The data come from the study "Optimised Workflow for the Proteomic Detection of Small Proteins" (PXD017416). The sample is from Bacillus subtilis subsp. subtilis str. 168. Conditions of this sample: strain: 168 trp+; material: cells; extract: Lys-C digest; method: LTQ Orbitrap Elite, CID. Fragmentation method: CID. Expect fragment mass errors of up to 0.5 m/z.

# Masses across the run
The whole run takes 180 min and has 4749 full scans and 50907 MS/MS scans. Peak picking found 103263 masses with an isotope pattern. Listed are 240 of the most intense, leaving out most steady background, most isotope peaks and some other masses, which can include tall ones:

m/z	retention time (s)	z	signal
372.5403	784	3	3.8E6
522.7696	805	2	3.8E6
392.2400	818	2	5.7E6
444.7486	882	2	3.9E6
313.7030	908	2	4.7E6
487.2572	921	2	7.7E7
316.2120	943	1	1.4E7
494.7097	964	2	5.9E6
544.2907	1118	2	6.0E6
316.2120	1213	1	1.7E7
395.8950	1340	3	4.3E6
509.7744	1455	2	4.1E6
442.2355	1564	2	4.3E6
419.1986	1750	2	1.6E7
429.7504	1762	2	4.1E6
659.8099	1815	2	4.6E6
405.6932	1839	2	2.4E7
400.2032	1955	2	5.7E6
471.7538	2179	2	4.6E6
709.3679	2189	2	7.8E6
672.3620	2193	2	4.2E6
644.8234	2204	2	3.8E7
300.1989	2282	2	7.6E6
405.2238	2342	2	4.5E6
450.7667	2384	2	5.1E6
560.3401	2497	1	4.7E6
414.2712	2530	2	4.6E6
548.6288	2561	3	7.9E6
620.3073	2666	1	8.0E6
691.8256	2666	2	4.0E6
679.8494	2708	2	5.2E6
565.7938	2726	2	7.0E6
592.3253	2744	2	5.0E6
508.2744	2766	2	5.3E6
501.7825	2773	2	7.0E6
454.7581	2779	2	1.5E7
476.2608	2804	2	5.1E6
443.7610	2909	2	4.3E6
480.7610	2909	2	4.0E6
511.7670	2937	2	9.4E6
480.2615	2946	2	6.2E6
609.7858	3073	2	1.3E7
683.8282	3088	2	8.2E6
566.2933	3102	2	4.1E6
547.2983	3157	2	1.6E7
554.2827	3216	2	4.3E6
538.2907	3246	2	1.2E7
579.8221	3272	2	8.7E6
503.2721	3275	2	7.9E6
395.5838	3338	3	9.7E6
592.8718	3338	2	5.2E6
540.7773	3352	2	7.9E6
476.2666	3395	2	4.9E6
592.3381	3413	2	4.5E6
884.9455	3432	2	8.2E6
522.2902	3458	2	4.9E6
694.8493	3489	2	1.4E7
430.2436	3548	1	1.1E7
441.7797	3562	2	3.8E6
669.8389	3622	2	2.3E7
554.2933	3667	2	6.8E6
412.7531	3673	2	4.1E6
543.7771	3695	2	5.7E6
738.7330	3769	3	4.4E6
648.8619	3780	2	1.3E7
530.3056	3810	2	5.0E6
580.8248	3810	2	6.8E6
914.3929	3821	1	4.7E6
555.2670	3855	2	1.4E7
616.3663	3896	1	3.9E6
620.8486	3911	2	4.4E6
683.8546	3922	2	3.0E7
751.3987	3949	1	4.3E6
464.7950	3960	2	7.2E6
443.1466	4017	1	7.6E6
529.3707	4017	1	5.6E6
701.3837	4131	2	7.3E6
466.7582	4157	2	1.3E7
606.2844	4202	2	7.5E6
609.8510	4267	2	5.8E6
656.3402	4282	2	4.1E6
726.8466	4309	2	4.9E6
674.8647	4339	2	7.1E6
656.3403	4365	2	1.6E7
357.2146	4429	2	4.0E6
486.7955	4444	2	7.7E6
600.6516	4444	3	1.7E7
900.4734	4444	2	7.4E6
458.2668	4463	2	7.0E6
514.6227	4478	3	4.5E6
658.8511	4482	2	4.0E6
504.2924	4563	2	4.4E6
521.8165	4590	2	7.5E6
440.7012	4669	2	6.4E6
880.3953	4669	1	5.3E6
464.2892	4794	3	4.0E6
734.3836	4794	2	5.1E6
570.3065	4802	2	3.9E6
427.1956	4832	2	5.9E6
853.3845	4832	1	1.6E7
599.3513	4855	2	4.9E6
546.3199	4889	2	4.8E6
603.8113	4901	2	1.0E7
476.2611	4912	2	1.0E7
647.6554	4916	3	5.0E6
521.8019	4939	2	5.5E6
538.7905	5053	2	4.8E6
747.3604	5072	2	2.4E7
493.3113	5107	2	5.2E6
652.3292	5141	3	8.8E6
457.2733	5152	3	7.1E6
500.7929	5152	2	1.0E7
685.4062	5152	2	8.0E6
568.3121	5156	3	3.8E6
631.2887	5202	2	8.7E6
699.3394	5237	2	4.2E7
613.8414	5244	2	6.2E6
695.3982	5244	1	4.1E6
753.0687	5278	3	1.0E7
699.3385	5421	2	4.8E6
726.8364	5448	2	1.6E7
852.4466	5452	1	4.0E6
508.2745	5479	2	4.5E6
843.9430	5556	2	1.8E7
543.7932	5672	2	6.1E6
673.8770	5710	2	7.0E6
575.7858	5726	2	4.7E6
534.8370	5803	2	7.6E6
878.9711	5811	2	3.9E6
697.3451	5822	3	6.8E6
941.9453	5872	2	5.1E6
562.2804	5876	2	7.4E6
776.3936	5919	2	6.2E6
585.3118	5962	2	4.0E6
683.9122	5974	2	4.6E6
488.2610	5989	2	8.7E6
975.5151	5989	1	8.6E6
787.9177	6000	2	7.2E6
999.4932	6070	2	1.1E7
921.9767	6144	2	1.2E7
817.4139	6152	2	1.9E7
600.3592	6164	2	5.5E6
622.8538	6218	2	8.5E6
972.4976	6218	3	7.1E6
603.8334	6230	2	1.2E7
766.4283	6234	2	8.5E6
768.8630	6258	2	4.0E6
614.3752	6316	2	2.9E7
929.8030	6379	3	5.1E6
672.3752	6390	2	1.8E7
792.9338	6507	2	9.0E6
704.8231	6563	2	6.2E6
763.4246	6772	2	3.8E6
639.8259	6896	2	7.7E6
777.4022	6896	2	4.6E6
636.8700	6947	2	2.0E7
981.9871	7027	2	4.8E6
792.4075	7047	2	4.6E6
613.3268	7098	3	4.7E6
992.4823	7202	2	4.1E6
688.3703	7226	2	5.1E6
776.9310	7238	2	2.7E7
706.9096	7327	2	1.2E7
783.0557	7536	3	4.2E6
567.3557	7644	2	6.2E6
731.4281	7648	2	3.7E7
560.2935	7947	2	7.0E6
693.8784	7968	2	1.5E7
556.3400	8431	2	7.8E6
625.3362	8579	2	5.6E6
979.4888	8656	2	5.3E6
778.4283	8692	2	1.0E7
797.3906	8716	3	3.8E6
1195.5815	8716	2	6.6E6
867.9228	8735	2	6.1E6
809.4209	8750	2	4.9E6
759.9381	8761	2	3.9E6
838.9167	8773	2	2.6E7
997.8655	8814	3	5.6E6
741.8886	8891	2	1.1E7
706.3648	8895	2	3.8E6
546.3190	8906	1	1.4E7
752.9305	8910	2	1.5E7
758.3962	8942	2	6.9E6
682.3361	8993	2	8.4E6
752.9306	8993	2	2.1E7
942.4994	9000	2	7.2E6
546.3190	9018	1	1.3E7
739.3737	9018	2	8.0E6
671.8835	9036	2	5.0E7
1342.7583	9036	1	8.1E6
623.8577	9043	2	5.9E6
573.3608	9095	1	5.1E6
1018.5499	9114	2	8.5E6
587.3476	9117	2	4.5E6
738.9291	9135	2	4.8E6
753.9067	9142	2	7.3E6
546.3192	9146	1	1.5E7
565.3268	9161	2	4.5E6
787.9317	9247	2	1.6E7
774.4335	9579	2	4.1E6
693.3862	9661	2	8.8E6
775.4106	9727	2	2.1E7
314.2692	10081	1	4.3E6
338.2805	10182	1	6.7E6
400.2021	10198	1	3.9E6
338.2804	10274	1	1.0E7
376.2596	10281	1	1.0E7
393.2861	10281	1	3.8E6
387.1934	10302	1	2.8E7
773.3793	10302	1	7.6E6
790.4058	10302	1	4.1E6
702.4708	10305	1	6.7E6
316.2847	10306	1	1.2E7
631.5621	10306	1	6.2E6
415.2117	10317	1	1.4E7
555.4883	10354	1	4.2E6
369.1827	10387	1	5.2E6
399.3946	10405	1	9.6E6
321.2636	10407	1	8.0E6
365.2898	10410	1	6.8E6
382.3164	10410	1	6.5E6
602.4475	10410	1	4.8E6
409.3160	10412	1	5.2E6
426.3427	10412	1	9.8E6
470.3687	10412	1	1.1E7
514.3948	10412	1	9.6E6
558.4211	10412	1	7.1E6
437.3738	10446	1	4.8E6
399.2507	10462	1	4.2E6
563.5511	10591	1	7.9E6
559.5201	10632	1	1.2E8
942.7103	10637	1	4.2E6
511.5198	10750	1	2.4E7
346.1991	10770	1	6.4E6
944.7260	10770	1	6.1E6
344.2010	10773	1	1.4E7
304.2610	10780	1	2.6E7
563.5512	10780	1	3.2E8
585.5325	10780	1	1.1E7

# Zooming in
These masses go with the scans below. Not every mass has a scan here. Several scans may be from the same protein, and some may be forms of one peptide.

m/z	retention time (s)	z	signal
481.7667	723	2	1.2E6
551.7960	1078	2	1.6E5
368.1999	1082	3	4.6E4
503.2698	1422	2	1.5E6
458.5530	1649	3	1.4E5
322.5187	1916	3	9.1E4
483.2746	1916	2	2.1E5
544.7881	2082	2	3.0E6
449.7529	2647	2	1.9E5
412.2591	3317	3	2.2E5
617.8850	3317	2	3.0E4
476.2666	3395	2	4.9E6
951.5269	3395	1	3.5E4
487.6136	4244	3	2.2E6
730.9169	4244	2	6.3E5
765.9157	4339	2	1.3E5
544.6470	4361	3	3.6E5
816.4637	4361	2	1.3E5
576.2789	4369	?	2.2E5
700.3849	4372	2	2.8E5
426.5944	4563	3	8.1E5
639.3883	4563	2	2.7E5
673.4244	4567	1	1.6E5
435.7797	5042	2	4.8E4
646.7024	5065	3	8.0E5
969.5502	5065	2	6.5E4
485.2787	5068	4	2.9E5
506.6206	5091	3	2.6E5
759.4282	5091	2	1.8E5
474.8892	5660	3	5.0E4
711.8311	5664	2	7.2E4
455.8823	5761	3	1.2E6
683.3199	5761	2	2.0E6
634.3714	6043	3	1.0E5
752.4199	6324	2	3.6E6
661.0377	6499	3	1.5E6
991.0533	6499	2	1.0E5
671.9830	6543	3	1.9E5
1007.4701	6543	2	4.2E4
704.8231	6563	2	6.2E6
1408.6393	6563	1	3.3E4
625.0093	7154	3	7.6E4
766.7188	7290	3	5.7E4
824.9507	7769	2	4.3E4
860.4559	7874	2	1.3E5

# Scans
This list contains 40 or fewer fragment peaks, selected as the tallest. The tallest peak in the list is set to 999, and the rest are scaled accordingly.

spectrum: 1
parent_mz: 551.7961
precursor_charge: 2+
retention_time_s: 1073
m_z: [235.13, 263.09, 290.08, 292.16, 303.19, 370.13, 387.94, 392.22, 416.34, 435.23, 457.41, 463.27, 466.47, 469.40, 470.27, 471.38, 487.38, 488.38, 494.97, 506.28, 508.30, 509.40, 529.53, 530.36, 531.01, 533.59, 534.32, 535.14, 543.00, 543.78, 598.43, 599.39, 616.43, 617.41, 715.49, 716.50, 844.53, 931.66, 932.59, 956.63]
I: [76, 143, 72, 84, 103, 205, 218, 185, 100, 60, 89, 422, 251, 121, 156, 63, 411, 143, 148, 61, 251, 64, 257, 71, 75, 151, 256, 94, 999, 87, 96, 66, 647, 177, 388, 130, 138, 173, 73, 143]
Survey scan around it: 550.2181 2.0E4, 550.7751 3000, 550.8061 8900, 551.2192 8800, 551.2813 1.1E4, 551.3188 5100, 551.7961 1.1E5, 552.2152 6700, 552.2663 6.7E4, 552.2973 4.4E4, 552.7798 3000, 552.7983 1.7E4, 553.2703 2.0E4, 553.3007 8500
Candidate peptides: {"(+57.02)-GGSEVEALRK": "90%"}
Annotated peaks:
y2: 303.19
y3: 416.34
y4: 487.38
y5: 616.43
y6: 715.49
y7: 844.53
y8: 931.66
y8++: 466.47
y9++: 494.97
b4: 387.94
b9: 956.63
b4-H2O: 370.13
y4-H2O or b5-H2O: 469.40
y5-H2O or b6-H2O: 598.43
p-H2O++: 543.00
y4 13C: 488.38
y5 13C: 617.41
y6 13C: 716.50
y8 13C: 932.59

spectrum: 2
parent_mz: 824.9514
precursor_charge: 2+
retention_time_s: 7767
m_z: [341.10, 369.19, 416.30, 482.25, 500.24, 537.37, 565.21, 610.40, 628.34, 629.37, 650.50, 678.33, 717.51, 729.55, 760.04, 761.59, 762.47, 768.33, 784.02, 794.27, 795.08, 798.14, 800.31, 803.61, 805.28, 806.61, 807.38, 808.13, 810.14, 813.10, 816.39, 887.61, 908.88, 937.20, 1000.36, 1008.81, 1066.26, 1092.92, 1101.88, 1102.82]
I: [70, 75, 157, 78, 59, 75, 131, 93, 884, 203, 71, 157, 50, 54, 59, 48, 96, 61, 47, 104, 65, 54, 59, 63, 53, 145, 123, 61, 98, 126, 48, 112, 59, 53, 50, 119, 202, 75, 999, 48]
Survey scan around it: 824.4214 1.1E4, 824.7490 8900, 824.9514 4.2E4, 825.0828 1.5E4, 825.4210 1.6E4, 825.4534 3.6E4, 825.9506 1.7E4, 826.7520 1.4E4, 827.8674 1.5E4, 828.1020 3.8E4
Candidate peptides: {"(+43.01)-SFNEQLGLTGVVLTK": "40%", "anything else": "60%"}
Annotated peaks:
y7: 717.51
y9: 887.61
y11++: 565.21
y14++: 760.04
b6: 762.47

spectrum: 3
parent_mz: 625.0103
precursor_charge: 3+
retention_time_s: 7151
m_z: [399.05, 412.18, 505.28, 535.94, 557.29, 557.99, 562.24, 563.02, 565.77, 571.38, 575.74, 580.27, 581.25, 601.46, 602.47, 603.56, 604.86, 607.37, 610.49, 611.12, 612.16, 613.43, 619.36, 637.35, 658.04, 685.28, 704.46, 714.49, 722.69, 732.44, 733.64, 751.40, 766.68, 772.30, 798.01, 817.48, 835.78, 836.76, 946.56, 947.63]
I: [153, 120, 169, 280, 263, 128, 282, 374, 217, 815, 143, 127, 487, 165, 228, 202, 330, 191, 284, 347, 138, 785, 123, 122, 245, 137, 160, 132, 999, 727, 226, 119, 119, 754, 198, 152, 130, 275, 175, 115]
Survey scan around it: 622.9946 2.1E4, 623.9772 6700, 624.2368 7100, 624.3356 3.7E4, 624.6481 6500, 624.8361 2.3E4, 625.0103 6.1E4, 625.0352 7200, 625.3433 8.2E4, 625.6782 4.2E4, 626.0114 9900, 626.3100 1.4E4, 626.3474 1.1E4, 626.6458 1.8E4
Candidate peptides: {"GGSEVEALRK(+43.01)ALNSLTGK": "85%", "anything else": "15%"}
Annotated peaks:
y5: 505.28
y6: 619.36
y7: 732.44
y10++: 565.77
y12++: 658.04
y13++: 722.69
y14++: 772.30
y15++: 836.76
b10++: 535.94
b11++: 571.38
b16++: 835.78
b5-H2O: 412.18

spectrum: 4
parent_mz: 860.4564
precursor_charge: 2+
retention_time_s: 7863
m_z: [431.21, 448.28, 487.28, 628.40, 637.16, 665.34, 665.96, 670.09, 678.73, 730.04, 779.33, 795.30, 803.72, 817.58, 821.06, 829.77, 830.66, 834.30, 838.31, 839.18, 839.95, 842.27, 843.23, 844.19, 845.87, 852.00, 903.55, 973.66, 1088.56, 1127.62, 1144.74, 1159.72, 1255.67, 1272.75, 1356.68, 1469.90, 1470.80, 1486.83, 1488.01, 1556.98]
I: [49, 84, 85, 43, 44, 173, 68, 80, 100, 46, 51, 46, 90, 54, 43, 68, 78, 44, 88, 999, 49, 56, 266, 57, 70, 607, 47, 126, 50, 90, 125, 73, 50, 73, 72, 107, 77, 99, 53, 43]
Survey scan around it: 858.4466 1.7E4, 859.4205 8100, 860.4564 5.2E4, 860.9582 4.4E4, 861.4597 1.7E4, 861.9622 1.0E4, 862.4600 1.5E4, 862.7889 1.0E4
Candidate peptides: {"(+43.01)-AFEGLADRLQQTISK": "85%", "anything else": "15%"}
Annotated peaks:
y7: 817.58
y8: 973.66
y8++: 487.28
y9: 1088.56
y10: 1159.72
y12++: 665.34
y13++: 730.04
y14++: 803.72
b8: 903.55
b10: 1144.74
b13: 1486.83
b10-NH3: 1127.62
b12-NH3: 1356.68
b13-NH3: 1469.90
b14-NH3: 1556.98
b4 or y4: 448.28
b13-NH3 13C: 1470.80
b13 13C: 1488.01

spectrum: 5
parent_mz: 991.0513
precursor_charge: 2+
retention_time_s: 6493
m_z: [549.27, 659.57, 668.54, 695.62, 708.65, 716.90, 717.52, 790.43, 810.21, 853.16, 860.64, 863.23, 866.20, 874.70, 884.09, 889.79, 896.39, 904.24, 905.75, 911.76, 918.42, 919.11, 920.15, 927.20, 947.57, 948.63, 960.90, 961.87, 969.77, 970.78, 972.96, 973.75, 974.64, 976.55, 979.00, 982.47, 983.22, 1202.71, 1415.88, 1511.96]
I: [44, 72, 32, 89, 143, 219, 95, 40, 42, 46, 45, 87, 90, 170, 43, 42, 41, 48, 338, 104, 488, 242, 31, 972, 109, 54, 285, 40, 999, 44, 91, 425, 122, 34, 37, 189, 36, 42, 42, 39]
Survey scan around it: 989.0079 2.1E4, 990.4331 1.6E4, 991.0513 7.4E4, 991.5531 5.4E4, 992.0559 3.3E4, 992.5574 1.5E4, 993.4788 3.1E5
Candidate peptides: {"(+43.01)-VNPVGLRIGVIRDWESK": "85%", "anything else": "15%"}
Annotated peaks:
y4: 549.27
y10: 1202.71
y15++: 863.23
b12++: 659.57
b13++: 716.90
b16++: 918.42
y13-NH3: 1511.96
b13-NH3: 1415.88
b15++ or b8-H2O: 874.70

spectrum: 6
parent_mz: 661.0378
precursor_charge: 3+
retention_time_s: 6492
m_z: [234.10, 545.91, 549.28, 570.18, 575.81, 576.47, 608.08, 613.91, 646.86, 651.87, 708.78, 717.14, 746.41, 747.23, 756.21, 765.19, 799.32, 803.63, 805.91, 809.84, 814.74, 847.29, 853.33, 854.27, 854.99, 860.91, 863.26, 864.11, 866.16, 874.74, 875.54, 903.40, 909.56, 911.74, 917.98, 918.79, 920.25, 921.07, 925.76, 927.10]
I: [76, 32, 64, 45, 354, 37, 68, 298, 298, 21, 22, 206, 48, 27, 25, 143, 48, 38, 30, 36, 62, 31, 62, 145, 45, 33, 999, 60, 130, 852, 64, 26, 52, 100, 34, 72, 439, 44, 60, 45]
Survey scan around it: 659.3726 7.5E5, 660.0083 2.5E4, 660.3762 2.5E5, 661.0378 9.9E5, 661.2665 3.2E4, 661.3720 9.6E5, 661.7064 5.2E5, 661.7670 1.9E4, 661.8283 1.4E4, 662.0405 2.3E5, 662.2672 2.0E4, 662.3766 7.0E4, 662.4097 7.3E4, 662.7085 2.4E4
Same neutral mass as scan 5, in a different charge state and at about the same time. Recurring here: that scan's b13++, b16++, y4 and y15++.
Candidate peptides: {"(+43.01)-VNPVGLRIGVIRDWESK": "85%", "anything else": "15%"}
Annotated peaks:
y2: 234.10
y4: 549.28
y13++: 765.19
y14++: 814.74
y15++: 863.26
y15+++: 575.81
y16++: 920.25
y16+++: 613.91
b13++: 717.14
b15++: 874.74
b16++: 917.98
y15-H2O++: 854.27

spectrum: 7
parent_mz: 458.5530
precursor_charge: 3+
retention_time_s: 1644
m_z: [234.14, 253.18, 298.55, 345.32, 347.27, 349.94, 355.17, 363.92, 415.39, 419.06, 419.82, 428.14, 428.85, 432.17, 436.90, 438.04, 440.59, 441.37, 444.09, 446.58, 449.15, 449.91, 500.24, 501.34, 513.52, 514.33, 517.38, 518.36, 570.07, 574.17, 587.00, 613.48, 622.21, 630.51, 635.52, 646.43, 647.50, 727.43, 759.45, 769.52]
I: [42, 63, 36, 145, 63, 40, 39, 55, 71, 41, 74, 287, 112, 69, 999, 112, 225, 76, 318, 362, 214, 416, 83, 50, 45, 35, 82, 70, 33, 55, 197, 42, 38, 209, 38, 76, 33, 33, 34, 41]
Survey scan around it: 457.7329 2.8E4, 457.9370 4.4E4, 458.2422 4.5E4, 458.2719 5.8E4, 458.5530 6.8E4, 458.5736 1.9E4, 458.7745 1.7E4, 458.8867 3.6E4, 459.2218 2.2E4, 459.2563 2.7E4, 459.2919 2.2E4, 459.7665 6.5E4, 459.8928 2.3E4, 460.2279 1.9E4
Candidate peptides: unidentified

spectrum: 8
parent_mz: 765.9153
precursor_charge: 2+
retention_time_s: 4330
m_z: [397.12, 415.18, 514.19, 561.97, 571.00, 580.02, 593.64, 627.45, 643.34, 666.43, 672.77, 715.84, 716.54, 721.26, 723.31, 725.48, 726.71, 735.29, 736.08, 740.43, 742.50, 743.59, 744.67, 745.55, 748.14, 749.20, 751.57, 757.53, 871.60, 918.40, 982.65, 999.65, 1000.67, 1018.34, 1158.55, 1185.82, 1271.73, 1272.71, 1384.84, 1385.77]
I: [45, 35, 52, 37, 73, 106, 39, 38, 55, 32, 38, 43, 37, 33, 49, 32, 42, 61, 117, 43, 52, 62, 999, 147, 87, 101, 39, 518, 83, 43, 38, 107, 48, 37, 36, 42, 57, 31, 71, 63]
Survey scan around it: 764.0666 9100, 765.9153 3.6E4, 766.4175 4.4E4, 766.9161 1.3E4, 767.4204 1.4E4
Candidate peptides: {"(+43.01)-GSGTSVQEVNRLLK": "85%", "anything else": "15%"}
Annotated peaks:
y6: 742.50
y7: 871.60
y8: 999.65
y10: 1185.82
y10++: 593.64
b11: 1158.55
b11++: 580.02
b12: 1271.73
b13: 1384.84
y6-NH3: 725.48
y8-NH3: 982.65
b5-H2O: 415.18
b6-H2O: 514.19
y8 13C: 1000.67
b12 13C: 1272.71
b13 13C: 1385.77

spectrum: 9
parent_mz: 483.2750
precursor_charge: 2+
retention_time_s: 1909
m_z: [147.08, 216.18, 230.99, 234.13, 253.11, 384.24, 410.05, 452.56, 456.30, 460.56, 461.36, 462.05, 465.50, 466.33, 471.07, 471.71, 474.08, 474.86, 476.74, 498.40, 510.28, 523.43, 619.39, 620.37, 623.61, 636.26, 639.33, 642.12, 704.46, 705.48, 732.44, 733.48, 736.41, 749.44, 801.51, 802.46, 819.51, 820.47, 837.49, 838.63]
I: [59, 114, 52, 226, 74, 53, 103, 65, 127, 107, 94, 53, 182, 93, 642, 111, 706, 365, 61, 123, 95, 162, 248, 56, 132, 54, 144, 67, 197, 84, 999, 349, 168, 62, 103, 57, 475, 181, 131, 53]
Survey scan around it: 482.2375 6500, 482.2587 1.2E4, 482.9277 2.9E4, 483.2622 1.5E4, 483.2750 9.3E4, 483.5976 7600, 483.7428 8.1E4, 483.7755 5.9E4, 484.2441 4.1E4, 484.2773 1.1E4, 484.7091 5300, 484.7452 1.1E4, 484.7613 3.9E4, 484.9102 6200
Candidate peptides: {"(+57.02)-IREYISK": "70%", "anything else": "30%"}
Annotated peaks:
y1: 147.08
y2: 234.13
y4: 510.28
y5: 639.33
b3: 456.30
b4: 619.39
b5: 732.44
b6: 819.51
y2-H2O: 216.18
b6-H2O: 801.51
a5: 704.46
p-H2O++: 474.08
b4 13C: 620.37
b5 13C: 733.48
b6 13C: 820.47

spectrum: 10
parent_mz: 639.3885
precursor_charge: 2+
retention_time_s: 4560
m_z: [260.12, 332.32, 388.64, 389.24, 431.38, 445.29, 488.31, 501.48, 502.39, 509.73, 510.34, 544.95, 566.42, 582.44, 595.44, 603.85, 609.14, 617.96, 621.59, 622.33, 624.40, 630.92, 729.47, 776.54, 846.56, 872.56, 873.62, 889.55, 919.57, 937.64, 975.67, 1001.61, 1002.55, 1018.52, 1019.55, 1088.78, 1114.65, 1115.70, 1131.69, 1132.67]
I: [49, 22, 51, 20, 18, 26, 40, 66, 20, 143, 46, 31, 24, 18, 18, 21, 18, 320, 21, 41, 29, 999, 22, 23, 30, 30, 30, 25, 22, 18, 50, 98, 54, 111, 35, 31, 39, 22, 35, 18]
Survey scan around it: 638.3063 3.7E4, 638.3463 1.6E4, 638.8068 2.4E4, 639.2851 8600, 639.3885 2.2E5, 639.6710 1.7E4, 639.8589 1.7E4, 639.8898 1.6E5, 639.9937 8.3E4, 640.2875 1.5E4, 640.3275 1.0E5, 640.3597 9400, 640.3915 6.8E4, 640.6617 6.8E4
Candidate peptides: {"(+43.01)-RVHINILEIK": "80%", "anything else": "20%"}
Annotated peaks:
y2: 260.12
y3: 389.24
y6: 729.47
b6: 776.54
b7: 889.55
b8: 1018.52
b8++: 509.73
b9: 1131.69
b7-NH3: 872.56
b8-NH3: 1001.61
b9-NH3: 1114.65
b8-NH3 13C: 1002.55
b8 13C: 1019.55
b9-NH3 13C: 1115.70
b9 13C: 1132.67

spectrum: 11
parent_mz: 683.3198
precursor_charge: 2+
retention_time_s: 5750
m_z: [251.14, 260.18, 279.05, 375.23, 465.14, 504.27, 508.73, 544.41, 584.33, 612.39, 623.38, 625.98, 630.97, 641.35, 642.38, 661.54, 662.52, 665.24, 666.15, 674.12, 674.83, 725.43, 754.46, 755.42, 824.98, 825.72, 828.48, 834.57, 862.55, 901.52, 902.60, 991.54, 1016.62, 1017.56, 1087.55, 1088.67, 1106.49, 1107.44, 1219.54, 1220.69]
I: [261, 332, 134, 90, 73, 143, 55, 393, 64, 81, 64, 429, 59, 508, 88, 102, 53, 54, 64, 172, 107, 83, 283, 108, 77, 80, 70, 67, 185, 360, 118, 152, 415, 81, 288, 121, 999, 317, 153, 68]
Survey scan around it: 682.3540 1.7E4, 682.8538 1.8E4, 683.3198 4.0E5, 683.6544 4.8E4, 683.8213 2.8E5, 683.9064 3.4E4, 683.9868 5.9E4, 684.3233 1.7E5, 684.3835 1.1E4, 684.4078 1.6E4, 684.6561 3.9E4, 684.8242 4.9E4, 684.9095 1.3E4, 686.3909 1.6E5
Candidate peptides: {"DYADFLHEDLK": "99%"}
Annotated peaks:
y2: 260.18
y3: 375.23
y4: 504.27
y5: 641.35
y6: 754.46
y7: 901.52
y8: 1016.62
y8++: 508.73
y9: 1087.55
y9++: 544.41
y10++: 625.98
b2: 279.05
b4: 465.14
b5: 612.39
b6: 725.43
b7: 862.55
b8: 991.54
b9: 1106.49
b10: 1219.54
y5-H2O: 623.38
a2: 251.14
a5: 584.33
p-H2O++: 674.12
y5 13C: 642.38
y6 13C: 755.42
y7 13C: 902.60
y8 13C: 1017.56
y9 13C: 1088.67
b9 13C: 1107.44
b10 13C: 1220.69

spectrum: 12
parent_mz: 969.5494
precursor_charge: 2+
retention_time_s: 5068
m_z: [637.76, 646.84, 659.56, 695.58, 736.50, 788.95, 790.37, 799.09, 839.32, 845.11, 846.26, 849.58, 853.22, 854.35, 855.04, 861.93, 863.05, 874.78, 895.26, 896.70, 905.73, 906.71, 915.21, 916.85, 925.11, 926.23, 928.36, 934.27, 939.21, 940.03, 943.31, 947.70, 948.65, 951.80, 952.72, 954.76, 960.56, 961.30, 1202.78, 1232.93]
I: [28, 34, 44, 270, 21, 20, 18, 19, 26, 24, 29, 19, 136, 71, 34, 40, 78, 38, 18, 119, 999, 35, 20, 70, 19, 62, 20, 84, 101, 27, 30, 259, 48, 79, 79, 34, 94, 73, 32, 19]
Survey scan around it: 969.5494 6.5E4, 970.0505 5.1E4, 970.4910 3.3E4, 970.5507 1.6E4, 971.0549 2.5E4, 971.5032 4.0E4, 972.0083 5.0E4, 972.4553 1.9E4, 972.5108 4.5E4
Compared with scan 5, this peptide measures about 43.00 Da lighter. The peaks in common include that scan's y10 and y15++. Moved by the same mass, divided by the ion's charge: that scan's b13++ to 695.58, b16++ to 896.70.
Candidate peptides: {"VNPVGLRIGVIRDWESK": "99%"}
Annotated peaks:
y10: 1202.78
y15++: 863.05
b8: 849.58
b13++: 695.58
b15++: 853.22
b16++: 896.70
p-H2O++: 960.56

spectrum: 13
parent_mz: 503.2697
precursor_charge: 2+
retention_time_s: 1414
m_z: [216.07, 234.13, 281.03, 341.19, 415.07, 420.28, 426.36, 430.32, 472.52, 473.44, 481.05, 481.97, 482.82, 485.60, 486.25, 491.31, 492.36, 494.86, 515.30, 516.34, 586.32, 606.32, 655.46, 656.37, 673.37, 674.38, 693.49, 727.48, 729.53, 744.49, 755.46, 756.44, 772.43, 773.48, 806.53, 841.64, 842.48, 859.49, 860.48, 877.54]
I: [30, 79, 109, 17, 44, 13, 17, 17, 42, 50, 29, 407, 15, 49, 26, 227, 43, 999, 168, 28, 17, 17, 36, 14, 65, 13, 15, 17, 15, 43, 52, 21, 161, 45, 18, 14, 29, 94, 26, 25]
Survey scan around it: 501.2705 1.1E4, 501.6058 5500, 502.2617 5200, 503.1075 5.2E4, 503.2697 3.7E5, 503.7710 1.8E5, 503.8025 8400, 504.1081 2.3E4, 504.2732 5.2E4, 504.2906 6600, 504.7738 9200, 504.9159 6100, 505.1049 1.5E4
Candidate peptides: {"(+43.01)-RLSDASVSK": "85%", "anything else": "15%"}
Annotated peaks:
y2: 234.13
y5: 491.31
b4: 515.30
b5: 586.32
b6: 673.37
b7: 772.43
b8: 859.49
y2-H2O: 216.07
y5-H2O: 473.44
b6-H2O: 655.46
b7-NH3: 755.46
b8-NH3: 842.48
a7: 744.49
y5 13C: 492.36
b4 13C: 516.34
b6 13C: 674.38
b7-NH3 13C: 756.44
b7 13C: 773.48
b8 13C: 860.48

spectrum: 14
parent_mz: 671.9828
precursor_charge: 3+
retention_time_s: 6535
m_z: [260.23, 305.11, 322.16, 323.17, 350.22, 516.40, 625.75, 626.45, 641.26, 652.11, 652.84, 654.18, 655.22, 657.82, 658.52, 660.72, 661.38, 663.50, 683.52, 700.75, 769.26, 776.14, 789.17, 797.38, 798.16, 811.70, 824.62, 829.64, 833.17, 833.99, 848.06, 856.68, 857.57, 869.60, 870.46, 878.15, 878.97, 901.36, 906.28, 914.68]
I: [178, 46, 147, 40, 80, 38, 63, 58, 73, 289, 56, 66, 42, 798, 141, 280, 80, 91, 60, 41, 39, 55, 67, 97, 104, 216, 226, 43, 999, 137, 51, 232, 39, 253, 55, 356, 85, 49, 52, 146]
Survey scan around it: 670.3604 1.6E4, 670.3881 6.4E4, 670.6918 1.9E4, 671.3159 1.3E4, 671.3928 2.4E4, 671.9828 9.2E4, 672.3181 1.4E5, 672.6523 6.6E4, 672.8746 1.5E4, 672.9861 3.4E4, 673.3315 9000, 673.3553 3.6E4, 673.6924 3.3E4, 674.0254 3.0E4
Relative to scan 11, the neutral mass is about 648.30 Da heavier. The peaks in common include scan 11's y2, y5, y7 and y10++. Moved by the same mass, divided by the ion's charge: that scan's y8++ to 833.17 (y14++ here).
Candidate peptides: {"WYAGK(+43.01)DYADFLHEDLK": "80%", "anything else": "20%"}
Annotated peaks:
y2: 260.23
y5: 641.26
y7: 901.36
y10++: 625.75
y11++: 683.52
y13++: 797.38
y14++: 833.17
y15++: 914.68
b2: 350.22
b14++: 878.15
a2: 322.16

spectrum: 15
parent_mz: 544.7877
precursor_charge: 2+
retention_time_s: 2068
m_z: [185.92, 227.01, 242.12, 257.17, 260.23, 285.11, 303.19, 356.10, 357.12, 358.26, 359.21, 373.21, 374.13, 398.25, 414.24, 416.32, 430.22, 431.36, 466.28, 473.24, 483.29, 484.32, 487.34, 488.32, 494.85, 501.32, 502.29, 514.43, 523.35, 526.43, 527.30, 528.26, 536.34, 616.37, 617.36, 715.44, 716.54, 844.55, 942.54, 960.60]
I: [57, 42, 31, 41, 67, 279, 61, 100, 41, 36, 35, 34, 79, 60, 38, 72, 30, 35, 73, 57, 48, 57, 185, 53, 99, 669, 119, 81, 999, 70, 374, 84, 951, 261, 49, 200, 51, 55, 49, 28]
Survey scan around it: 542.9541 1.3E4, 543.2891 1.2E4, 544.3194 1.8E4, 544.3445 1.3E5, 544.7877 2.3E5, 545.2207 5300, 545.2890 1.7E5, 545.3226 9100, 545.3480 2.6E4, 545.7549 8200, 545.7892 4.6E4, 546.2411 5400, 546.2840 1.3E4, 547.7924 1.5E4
Compared with scan 1, the neutral mass is about 14.02 Da lighter. The peaks in common include that scan's y2, y3, y4, y5, y6, y7, y8++ and y9++. Shifted by that mass: that scan's b4 to 374.13, b9 to 942.54.
Candidate peptides: {"(+43.01)-GGSEVEALRK": "85%", "anything else": "15%"}
Annotated peaks:
y2: 303.19
y3: 416.32
y4: 487.34
y5: 616.37
y6: 715.44
y7: 844.55
y8++: 466.28
y9++: 494.85
b4: 374.13
b5: 473.24
b9: 942.54
y2-H2O: 285.11
y3-H2O: 398.25
b3-H2O: 227.01
b4-H2O: 356.10
y4 13C: 488.32
y5 13C: 617.36
y6 13C: 716.54

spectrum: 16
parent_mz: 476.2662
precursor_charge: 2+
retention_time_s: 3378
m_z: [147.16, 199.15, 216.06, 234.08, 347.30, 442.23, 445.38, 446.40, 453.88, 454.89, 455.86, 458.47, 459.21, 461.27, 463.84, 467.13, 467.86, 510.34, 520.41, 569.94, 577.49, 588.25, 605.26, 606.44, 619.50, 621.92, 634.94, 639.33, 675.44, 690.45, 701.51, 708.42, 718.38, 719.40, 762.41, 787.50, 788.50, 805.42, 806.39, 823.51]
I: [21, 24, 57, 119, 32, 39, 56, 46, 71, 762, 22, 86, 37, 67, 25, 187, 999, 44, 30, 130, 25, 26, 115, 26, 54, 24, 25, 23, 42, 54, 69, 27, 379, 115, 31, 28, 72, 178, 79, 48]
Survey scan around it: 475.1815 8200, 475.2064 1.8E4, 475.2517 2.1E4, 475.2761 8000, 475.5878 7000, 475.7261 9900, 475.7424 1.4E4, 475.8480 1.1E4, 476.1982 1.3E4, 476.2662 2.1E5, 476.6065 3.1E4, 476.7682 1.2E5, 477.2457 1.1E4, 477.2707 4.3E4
Candidate peptides: {"(+43.01)-IREYISK": "85%", "anything else": "15%"}
Annotated peaks:
y1: 147.16
y2: 234.08
y3: 347.30
y4: 510.34
y5: 639.33
b3: 442.23
b4: 605.26
b5: 718.38
b6: 805.42
y2-H2O: 216.06
b4-NH3: 588.25
b6-H2O: 787.50
p-H2O++: 467.13
b4 13C: 606.44
b5 13C: 719.40
b6 13C: 806.39

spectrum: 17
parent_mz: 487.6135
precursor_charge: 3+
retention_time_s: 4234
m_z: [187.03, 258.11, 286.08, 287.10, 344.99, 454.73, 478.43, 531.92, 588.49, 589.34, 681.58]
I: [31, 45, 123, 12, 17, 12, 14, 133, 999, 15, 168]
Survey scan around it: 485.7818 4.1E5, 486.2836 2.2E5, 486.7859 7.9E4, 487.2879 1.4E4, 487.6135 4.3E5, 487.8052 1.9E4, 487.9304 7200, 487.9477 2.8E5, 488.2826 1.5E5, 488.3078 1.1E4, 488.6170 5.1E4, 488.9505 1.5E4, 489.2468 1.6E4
Candidate peptides: {"VWIYRGEVLPTK": "90%"}
Annotated peaks:
y9++: 531.92
y10++: 588.49
y11++: 681.58
b2: 286.08
a2: 258.11

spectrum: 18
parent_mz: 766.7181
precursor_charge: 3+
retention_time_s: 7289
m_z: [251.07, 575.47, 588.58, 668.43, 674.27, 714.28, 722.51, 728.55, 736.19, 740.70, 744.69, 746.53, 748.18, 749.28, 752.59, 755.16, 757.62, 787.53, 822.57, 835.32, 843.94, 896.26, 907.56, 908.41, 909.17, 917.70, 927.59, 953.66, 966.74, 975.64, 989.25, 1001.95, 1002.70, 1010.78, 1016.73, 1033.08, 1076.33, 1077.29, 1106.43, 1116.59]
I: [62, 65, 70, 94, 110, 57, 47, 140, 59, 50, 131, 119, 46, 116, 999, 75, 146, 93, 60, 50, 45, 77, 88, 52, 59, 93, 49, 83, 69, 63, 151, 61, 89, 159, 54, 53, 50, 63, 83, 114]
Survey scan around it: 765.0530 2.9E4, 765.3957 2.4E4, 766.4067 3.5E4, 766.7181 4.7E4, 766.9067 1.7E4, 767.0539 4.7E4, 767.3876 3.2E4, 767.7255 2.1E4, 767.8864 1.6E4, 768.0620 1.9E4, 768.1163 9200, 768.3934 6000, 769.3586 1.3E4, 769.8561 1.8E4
Candidate peptides: {"(+43.01)-DYADFLHEDLKIREYISK": "45%", "DYADFLHEDLK(+43.01)IREYISK": "40%", "anything else": "15%"}
The peaks do not settle the modification site.
Annotated peaks, assuming the first:
y13++: 822.57
y14++: 896.26
y15++: 953.66
y16++: 989.25
y17+++: 714.28
b12++: 752.59
b16++: 1033.08

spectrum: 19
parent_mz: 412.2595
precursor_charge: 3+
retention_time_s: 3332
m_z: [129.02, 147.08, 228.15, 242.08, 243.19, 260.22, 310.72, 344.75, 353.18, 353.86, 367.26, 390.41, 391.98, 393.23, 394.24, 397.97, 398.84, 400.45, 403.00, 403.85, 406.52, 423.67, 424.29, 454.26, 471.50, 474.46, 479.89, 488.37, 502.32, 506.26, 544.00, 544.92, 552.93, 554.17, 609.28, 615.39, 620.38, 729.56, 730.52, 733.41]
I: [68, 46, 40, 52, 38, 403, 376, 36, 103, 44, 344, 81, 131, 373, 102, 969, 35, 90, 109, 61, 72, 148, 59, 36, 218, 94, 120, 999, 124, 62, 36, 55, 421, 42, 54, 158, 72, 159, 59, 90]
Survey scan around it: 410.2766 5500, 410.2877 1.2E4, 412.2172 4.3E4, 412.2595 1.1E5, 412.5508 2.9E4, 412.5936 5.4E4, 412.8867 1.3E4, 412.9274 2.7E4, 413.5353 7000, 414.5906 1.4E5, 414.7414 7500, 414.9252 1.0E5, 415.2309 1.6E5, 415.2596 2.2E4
Candidate peptides: {"RVHINILEIK": "99%"}
Annotated peaks:
y1: 147.08
y2: 260.22
y4: 502.32
y5: 615.39
y6: 729.56
b3: 393.23
b4: 506.26
b5: 620.38
b5++: 310.72
b6: 733.41
b6++: 367.26
b7++: 423.67
b8++: 488.37
b9++: 544.92
a2: 228.15
b3 13C: 394.24
y6 13C: 730.52

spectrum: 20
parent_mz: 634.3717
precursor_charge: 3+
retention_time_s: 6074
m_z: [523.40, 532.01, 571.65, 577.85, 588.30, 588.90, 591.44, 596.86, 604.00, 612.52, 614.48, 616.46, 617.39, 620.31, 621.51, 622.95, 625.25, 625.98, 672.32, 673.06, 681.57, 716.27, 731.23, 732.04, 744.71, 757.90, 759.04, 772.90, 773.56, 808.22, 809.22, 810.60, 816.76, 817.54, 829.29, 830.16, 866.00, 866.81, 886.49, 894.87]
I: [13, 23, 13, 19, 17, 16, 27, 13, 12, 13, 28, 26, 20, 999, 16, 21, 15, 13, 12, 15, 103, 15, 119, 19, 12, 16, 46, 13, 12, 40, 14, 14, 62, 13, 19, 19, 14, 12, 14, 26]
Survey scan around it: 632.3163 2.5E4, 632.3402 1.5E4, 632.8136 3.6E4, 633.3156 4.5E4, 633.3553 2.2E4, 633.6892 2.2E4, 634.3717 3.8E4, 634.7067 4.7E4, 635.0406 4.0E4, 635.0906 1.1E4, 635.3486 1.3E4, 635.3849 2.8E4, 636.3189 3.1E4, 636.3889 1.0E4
Candidate peptides: {"LGVK(+43.01)VWIYRGEVLPTK": "70%", "(+43.01)-LGVKVWIYRGEVLPTK": "15%", "anything else": "15%"}
The peaks do not settle the modification site.
Annotated peaks, assuming the first:
y9++: 532.01
y11++: 681.57
y12++: 731.23
y13++: 816.76

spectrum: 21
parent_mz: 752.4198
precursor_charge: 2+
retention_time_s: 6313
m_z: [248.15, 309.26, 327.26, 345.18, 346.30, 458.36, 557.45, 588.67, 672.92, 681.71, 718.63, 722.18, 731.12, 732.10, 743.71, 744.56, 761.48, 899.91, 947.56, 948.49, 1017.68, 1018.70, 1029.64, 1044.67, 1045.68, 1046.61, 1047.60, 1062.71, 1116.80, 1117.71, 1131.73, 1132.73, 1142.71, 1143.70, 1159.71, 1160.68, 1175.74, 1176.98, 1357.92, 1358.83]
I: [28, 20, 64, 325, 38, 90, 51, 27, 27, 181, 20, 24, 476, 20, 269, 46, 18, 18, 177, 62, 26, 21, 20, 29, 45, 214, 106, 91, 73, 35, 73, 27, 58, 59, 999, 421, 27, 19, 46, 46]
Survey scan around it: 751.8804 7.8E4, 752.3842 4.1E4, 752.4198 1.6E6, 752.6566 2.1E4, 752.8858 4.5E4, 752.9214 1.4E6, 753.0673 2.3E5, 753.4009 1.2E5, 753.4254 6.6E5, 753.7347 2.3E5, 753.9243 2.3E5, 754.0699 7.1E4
Candidate peptides: {"(+43.01)-VWIYRGEVLPTK": "90%"}
Annotated peaks:
y2: 248.15
y3: 345.18
y4: 458.36
y5: 557.45
y9: 1062.71
y10: 1175.74
y10++: 588.67
y11++: 681.71
b5: 761.48
b7: 947.56
b8: 1046.61
b9: 1159.71
b11: 1357.92
y3-H2O: 327.26
y9-H2O: 1044.67
y9-NH3: 1045.68
b8-NH3: 1029.64
b9-NH3: 1142.71
a9: 1131.73
p-H2O++: 743.71
b7 13C: 948.49
b8 13C: 1047.60
b9 13C: 1160.68
b11 13C: 1358.83

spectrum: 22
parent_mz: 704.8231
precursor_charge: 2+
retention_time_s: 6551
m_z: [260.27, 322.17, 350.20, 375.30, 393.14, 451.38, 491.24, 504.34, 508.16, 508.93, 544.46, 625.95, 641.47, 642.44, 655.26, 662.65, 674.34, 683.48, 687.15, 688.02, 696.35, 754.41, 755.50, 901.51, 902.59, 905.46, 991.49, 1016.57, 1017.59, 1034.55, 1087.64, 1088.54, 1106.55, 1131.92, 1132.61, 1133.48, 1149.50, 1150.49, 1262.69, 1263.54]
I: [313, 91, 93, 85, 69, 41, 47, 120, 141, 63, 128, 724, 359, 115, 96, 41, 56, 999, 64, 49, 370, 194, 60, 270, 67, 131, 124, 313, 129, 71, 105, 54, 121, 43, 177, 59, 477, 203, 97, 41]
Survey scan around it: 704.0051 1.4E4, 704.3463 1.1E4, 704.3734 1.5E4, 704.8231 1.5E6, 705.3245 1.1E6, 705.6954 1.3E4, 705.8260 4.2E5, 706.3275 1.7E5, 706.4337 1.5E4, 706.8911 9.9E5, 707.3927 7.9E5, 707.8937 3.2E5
Relative to scan 11, this peptide measures about 43.01 Da heavier. Shared peaks include that scan's y4, y5, y6, y7, y8, y9, y9++ and y10++. Shifted by that mass: scan 11's b2 to 322.17, b4 to 508.16, b5 to 655.26, b7 to 905.46, b8 to 1034.55.
Candidate peptides: {"(+43.01)-DYADFLHEDLK": "85%", "anything else": "15%"}
Annotated peaks:
y2: 260.27
y3: 375.30
y4: 504.34
y5: 641.47
y6: 754.41
y7: 901.51
y7++: 451.38
y8: 1016.57
y9: 1087.64
y9++: 544.46
y10++: 625.95
b2: 322.17
b3: 393.14
b4: 508.16
b5: 655.26
b7: 905.46
b8: 1034.55
b9: 1149.50
b10: 1262.69
b4-NH3: 491.24
y5 13C: 642.44
y6 13C: 755.50
y7 13C: 902.59
y8 13C: 1017.59
y9 13C: 1088.54
b9 13C: 1150.49
b10 13C: 1263.54

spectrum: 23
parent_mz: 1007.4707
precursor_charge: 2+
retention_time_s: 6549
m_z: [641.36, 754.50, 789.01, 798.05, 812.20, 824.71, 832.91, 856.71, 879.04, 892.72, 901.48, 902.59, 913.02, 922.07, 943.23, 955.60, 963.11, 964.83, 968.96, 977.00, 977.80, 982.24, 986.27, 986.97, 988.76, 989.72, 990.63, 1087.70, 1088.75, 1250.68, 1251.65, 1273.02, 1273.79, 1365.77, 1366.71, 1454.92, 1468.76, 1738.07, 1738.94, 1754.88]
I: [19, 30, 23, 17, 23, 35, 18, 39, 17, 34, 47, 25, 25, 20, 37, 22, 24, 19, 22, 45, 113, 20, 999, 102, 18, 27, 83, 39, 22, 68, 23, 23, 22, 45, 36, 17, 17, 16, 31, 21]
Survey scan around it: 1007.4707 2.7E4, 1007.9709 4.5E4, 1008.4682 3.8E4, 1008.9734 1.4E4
Candidate peptides: {"(+43.01)-WYAGKDYADFLHEDLK": "35%", "anything else": "65%"}
Annotated peaks:
y5: 641.36
y6: 754.50
y7: 901.48
y9: 1087.70
y10: 1250.68
y11: 1365.77
b14: 1754.88
y7 13C: 902.59
y9 13C: 1088.75
y10 13C: 1251.65
y11 13C: 1366.71

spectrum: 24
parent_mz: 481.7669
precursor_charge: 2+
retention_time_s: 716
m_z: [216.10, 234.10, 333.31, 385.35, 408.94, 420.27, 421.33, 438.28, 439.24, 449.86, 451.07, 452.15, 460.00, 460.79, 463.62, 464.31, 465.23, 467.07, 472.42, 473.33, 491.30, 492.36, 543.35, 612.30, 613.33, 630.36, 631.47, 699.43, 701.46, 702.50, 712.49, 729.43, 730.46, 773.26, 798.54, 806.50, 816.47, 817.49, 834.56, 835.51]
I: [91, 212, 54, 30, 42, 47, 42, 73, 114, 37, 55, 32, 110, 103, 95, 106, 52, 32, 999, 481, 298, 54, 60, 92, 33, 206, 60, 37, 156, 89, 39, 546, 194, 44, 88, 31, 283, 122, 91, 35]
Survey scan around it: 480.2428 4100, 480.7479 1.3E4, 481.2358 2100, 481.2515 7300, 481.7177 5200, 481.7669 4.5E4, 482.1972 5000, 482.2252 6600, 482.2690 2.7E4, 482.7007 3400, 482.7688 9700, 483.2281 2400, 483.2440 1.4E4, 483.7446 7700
Against scan 13, this peptide measures about 43.01 Da lighter. The peaks in common include that scan's y2 and y5. Shifted by that mass: that scan's b5 to 543.35, b6 to 630.36, b7 to 729.43, b8 to 816.47.
Candidate peptides: {"RLSDASVSK": "99%"}
Annotated peaks:
y2: 234.10
y3: 333.31
y4: 420.27
y5: 491.30
y8: 806.50
b5: 543.35
b6: 630.36
b7: 729.43
b8: 816.47
y2-H2O: 216.10
b6-H2O: 612.30
b7-NH3: 712.49
b8-H2O: 798.54
a7: 701.46
y5 13C: 492.36
b6 13C: 631.47
b7 13C: 730.46
b8 13C: 817.49

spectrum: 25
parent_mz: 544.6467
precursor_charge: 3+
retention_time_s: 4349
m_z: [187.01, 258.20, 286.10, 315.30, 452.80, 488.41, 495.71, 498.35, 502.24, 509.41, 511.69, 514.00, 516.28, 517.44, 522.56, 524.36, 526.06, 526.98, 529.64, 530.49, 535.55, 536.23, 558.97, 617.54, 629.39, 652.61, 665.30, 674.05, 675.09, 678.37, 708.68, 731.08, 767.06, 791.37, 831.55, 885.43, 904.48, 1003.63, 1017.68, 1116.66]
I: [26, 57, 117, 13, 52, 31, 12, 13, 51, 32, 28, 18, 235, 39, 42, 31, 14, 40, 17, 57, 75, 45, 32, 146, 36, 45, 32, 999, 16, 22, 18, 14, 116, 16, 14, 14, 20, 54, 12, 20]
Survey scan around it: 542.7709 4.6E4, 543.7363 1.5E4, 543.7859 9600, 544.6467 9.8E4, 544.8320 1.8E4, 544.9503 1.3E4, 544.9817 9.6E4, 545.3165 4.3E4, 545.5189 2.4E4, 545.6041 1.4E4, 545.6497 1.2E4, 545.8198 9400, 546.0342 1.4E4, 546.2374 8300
Compared with scan 17, the neutral mass is about 171.10 Da heavier. Shared peaks include scan 17's b2. Moved by the same mass, divided by the ion's charge: that scan's y9++ to 617.54 (y10++ here), y10++ to 674.05 (y11++ here), y11++ to 767.06 (y12++ here).
Candidate peptides: {"VWIYRGEVLPTK(+43.01)K": "85%", "anything else": "15%"}
Annotated peaks:
y4: 516.28
y5: 629.39
y10++: 617.54
y11++: 674.05
y12++: 767.06
y12+++: 511.69
b2: 286.10
b7: 904.48
b7++: 452.80
b8: 1003.63
b8++: 502.24
b9: 1116.66
b9++: 558.97
y9-H2O++: 526.98
a2: 258.20
y4 13C: 517.44

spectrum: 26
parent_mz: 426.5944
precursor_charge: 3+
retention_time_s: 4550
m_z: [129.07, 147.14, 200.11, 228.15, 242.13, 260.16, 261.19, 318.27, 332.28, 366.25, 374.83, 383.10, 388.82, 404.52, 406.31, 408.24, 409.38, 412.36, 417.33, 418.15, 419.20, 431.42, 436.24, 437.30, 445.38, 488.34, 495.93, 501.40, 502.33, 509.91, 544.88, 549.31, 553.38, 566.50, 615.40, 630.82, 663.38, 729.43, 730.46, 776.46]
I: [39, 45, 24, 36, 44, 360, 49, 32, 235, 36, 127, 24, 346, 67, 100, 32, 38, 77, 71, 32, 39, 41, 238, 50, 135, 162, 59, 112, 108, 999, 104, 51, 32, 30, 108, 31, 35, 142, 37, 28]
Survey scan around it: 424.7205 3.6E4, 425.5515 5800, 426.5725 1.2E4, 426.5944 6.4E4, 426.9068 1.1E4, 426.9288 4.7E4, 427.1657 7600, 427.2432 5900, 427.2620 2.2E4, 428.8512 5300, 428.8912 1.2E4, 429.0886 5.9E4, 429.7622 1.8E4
Against scan 19, the neutral mass is about 43.00 Da heavier. The peaks in common include scan 19's y1, y2, y4, y5 and y6. Moved by the same mass, divided by the ion's charge: that scan's b3 to 436.24, b4 to 549.31, b5 to 663.38, b5++ to 332.28, b6 to 776.46.
Candidate peptides: {"(+43.01)-RVHINILEIK": "90%"}
Annotated peaks:
y1: 147.14
y2: 260.16
y4: 502.33
y5: 615.40
y6: 729.43
b1: 200.11
b3: 436.24
b4: 549.31
b5: 663.38
b5++: 332.28
b6: 776.46
b6++: 388.82
b7++: 445.38
b8++: 509.91
b9++: 566.50
y1-H2O: 129.07
y2-H2O: 242.13
b3-NH3: 419.20
a3: 408.24
b3 13C: 437.30
y6 13C: 730.46

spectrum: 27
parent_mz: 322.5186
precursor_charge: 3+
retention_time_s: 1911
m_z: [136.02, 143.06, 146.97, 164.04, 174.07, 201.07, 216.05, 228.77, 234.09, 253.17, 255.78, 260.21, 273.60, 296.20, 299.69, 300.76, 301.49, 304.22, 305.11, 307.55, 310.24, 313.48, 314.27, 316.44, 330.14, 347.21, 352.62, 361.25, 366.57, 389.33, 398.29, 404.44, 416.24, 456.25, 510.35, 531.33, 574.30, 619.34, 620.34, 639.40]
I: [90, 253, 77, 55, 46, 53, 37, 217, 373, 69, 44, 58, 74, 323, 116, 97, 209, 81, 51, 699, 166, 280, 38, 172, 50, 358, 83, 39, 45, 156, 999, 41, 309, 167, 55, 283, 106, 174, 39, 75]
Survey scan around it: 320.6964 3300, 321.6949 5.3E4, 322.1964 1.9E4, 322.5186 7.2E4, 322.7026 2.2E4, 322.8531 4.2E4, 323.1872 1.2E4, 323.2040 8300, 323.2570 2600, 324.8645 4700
Against scan 16, this peptide measures about 14.02 Da heavier. The peaks in common include scan 16's y1, y2, y3, y4 and y5. Moved by the same mass: scan 16's b3 to 456.25, b4 to 619.34.
Candidate peptides: {"(+57.02)-IREYISK": "85%", "anything else": "15%"}
Annotated peaks:
y1: 146.97
y2: 234.09
y3: 347.21
y3++: 174.07
y4: 510.35
y4++: 255.78
y5: 639.40
y6++: 398.29
b3: 456.25
b3++: 228.77
b4: 619.34
y2-H2O: 216.05
y6-H2O++: 389.33
a1: 143.06
b4++ or b2-NH3: 310.24
imm. Y: 136.02
b4 13C: 620.34

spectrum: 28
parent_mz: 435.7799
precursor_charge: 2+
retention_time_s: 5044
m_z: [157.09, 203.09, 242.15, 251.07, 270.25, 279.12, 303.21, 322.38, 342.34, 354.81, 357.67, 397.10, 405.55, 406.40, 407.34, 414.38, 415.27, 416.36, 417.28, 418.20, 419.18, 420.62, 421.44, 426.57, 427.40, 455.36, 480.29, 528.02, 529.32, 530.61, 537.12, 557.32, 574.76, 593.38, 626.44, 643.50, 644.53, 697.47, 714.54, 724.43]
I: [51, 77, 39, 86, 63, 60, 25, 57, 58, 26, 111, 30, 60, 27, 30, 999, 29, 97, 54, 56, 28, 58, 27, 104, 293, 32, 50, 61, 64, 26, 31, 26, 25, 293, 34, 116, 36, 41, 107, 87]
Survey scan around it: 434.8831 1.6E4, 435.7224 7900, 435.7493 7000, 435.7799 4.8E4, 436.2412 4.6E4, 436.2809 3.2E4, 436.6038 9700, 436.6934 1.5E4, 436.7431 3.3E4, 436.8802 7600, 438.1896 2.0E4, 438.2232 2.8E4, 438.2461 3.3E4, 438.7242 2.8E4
Candidate peptides: {"(+43.01)-LANLLRK": "90%"}
Annotated peaks:
y2: 303.21
y3: 416.36
y4: 529.32
y5: 643.50
y6: 714.54
y6++: 357.67
b1: 157.09
b3: 342.34
b4: 455.36
b6: 724.43
y5-NH3: 626.44
y6-NH3: 697.47
p-H2O++: 426.57
y5 13C: 644.53

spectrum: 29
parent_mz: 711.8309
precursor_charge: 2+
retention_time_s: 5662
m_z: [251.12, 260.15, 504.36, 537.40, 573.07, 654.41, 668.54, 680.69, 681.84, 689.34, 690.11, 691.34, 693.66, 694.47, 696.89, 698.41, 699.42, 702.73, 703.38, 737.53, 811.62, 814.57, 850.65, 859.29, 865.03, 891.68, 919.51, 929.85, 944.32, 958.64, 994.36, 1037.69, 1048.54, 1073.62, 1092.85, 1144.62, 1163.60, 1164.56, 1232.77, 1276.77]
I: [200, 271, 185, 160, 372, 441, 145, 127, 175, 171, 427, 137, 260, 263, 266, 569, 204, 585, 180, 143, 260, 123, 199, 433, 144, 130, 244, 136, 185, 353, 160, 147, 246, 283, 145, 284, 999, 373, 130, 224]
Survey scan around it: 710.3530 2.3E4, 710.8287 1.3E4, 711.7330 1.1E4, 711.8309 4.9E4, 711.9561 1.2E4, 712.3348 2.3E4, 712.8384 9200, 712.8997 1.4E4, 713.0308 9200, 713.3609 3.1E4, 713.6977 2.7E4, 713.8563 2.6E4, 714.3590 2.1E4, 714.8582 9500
Against scan 11, this peptide measures about 57.02 Da heavier. Recurring here: that scan's y2 and y4. Moved by the same mass: that scan's b7 to 919.51, b8 to 1048.54, b9 to 1163.60, b10 to 1276.77, y5 to 698.41.
Candidate peptides: {"DYADFLH(+57.02)EDLK": "90%"}
Annotated peaks:
y2: 260.15
y4: 504.36
y5: 698.41
y6: 811.62
y7: 958.64
y8: 1073.62
y8++: 537.40
y9: 1144.62
y9++: 573.07
y10++: 654.41
b7: 919.51
b8: 1048.54
b9: 1163.60
b10: 1276.77
a2: 251.12
p-H2O++: 702.73
y5 13C: 699.42
b9 13C: 1164.56

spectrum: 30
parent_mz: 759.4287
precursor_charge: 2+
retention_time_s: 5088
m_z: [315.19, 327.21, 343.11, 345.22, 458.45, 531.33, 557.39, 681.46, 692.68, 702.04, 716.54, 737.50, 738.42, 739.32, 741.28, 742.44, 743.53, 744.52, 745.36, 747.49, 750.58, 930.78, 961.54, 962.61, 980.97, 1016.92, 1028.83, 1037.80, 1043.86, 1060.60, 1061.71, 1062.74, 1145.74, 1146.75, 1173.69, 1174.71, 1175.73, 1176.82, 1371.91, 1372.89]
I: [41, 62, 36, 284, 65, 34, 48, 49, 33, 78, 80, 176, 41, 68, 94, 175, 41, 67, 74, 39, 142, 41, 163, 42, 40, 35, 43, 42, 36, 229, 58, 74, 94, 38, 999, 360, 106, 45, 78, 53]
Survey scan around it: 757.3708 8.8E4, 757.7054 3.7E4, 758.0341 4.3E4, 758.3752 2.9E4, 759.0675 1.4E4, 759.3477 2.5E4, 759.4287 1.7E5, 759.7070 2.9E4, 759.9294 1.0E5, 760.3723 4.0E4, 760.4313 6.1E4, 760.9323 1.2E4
Relative to scan 21, this peptide measures about 14.02 Da heavier. Recurring here: scan 21's y3, y4, y5, y9, y10 and y11++. Moved by the same mass: that scan's b7 to 961.54, b8 to 1060.60, b9 to 1173.69, b11 to 1371.91.
Candidate peptides: {"(+57.02)-VWIYRGEVLPTK": "90%"}
Annotated peaks:
y3: 345.22
y4: 458.45
y5: 557.39
y9: 1062.74
y10: 1175.73
y11++: 681.46
b2: 343.11
b7: 961.54
b8: 1060.60
b9: 1173.69
b11: 1371.91
y3-H2O: 327.21
a2: 315.19
a5: 747.49
a9: 1145.74
p-H2O++: 750.58
b7 13C: 962.61
b8 13C: 1061.71
b9 13C: 1174.71
y10 13C: 1176.82
b11 13C: 1372.89

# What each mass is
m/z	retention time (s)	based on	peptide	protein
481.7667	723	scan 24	RLSDASVSK	rpsC
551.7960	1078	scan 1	(+57.02)-GGSEVEALRK	rpsC
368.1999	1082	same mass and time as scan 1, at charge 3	(+57.02)-GGSEVEALRK	rpsC
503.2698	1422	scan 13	(+43.01)-RLSDASVSK	rpsC
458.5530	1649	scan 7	unlabelled	-
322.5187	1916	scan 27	(+57.02)-IREYISK	rpsC
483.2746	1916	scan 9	(+57.02)-IREYISK (uncertain)	rpsC, if the peptide is right
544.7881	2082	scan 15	(+43.01)-GGSEVEALRK	rpsC
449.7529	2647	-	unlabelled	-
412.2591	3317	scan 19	RVHINILEIK	rpsC
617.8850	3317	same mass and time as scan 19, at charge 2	RVHINILEIK	rpsC
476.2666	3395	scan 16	(+43.01)-IREYISK	rpsC
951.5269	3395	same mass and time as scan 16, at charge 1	(+43.01)-IREYISK	rpsC
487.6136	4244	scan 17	VWIYRGEVLPTK	rpsC
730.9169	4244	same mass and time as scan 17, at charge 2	VWIYRGEVLPTK	rpsC
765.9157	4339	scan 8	(+43.01)-GSGTSVQEVNRLLK	ffh
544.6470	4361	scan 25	VWIYRGEVLPTK(+43.01)K	rpsC
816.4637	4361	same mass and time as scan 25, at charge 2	VWIYRGEVLPTK(+43.01)K	rpsC
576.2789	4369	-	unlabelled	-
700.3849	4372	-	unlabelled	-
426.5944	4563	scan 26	(+43.01)-RVHINILEIK	rpsC
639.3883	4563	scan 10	(+43.01)-RVHINILEIK (uncertain)	rpsC, if the peptide is right
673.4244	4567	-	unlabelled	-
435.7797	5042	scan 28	(+43.01)-LANLLRK	ffh
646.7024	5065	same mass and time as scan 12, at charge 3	VNPVGLRIGVIRDWESK	rpsC
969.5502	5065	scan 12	VNPVGLRIGVIRDWESK	rpsC
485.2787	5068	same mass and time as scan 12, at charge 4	VNPVGLRIGVIRDWESK	rpsC
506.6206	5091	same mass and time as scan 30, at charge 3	(+57.02)-VWIYRGEVLPTK	rpsC
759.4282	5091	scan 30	(+57.02)-VWIYRGEVLPTK	rpsC
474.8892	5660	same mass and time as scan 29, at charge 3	DYADFLH(+57.02)EDLK	rpsC
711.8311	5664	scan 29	DYADFLH(+57.02)EDLK	rpsC
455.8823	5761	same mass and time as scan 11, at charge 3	DYADFLHEDLK	rpsC
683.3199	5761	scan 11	DYADFLHEDLK	rpsC
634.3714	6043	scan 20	LGVK(+43.01)VWIYRGEVLPTK (site uncertain)	rpsC
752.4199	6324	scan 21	(+43.01)-VWIYRGEVLPTK	rpsC
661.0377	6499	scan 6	(+43.01)-VNPVGLRIGVIRDWESK	rpsC
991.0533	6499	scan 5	(+43.01)-VNPVGLRIGVIRDWESK	rpsC
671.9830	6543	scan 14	WYAGK(+43.01)DYADFLHEDLK (uncertain)	rpsC, if the peptide is right
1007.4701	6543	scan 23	(+43.01)-WYAGKDYADFLHEDLK (only a guess)	rpsC, if the peptide is right
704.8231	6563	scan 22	(+43.01)-DYADFLHEDLK	rpsC
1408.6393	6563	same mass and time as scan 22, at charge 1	(+43.01)-DYADFLHEDLK	rpsC
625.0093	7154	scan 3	GGSEVEALRK(+43.01)ALNSLTGK	rpsC
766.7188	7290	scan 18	(+43.01)-DYADFLHEDLKIREYISK (only a guess)	rpsC, if the peptide is right
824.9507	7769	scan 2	(+43.01)-SFNEQLGLTGVVLTK (only a guess)	ffh, if the peptide is right
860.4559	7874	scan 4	(+43.01)-AFEGLADRLQQTISK	ffh

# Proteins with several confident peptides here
- Scans 1, 3, 5, 6, 11, 12, 13, 15, 16, 17, 19, 20, 21, 22, 24, 25, 26, 27, 29 and 30: 10 peptides of Small ribosomal subunit protein uS3 (rpsC, P21465). These scans cover residues 5-21, 27-53, 79-106 and 195-211 of its 218 residues. Scans 9, 10, 14, 18 and 23 may belong here too.
- Scans 4, 8 and 28: 3 peptides of Signal recognition particle protein (ffh, P37105). These scans cover residues 2-16, 121-127 and 405-418 of its 446 residues. Scan 2 may belong here too.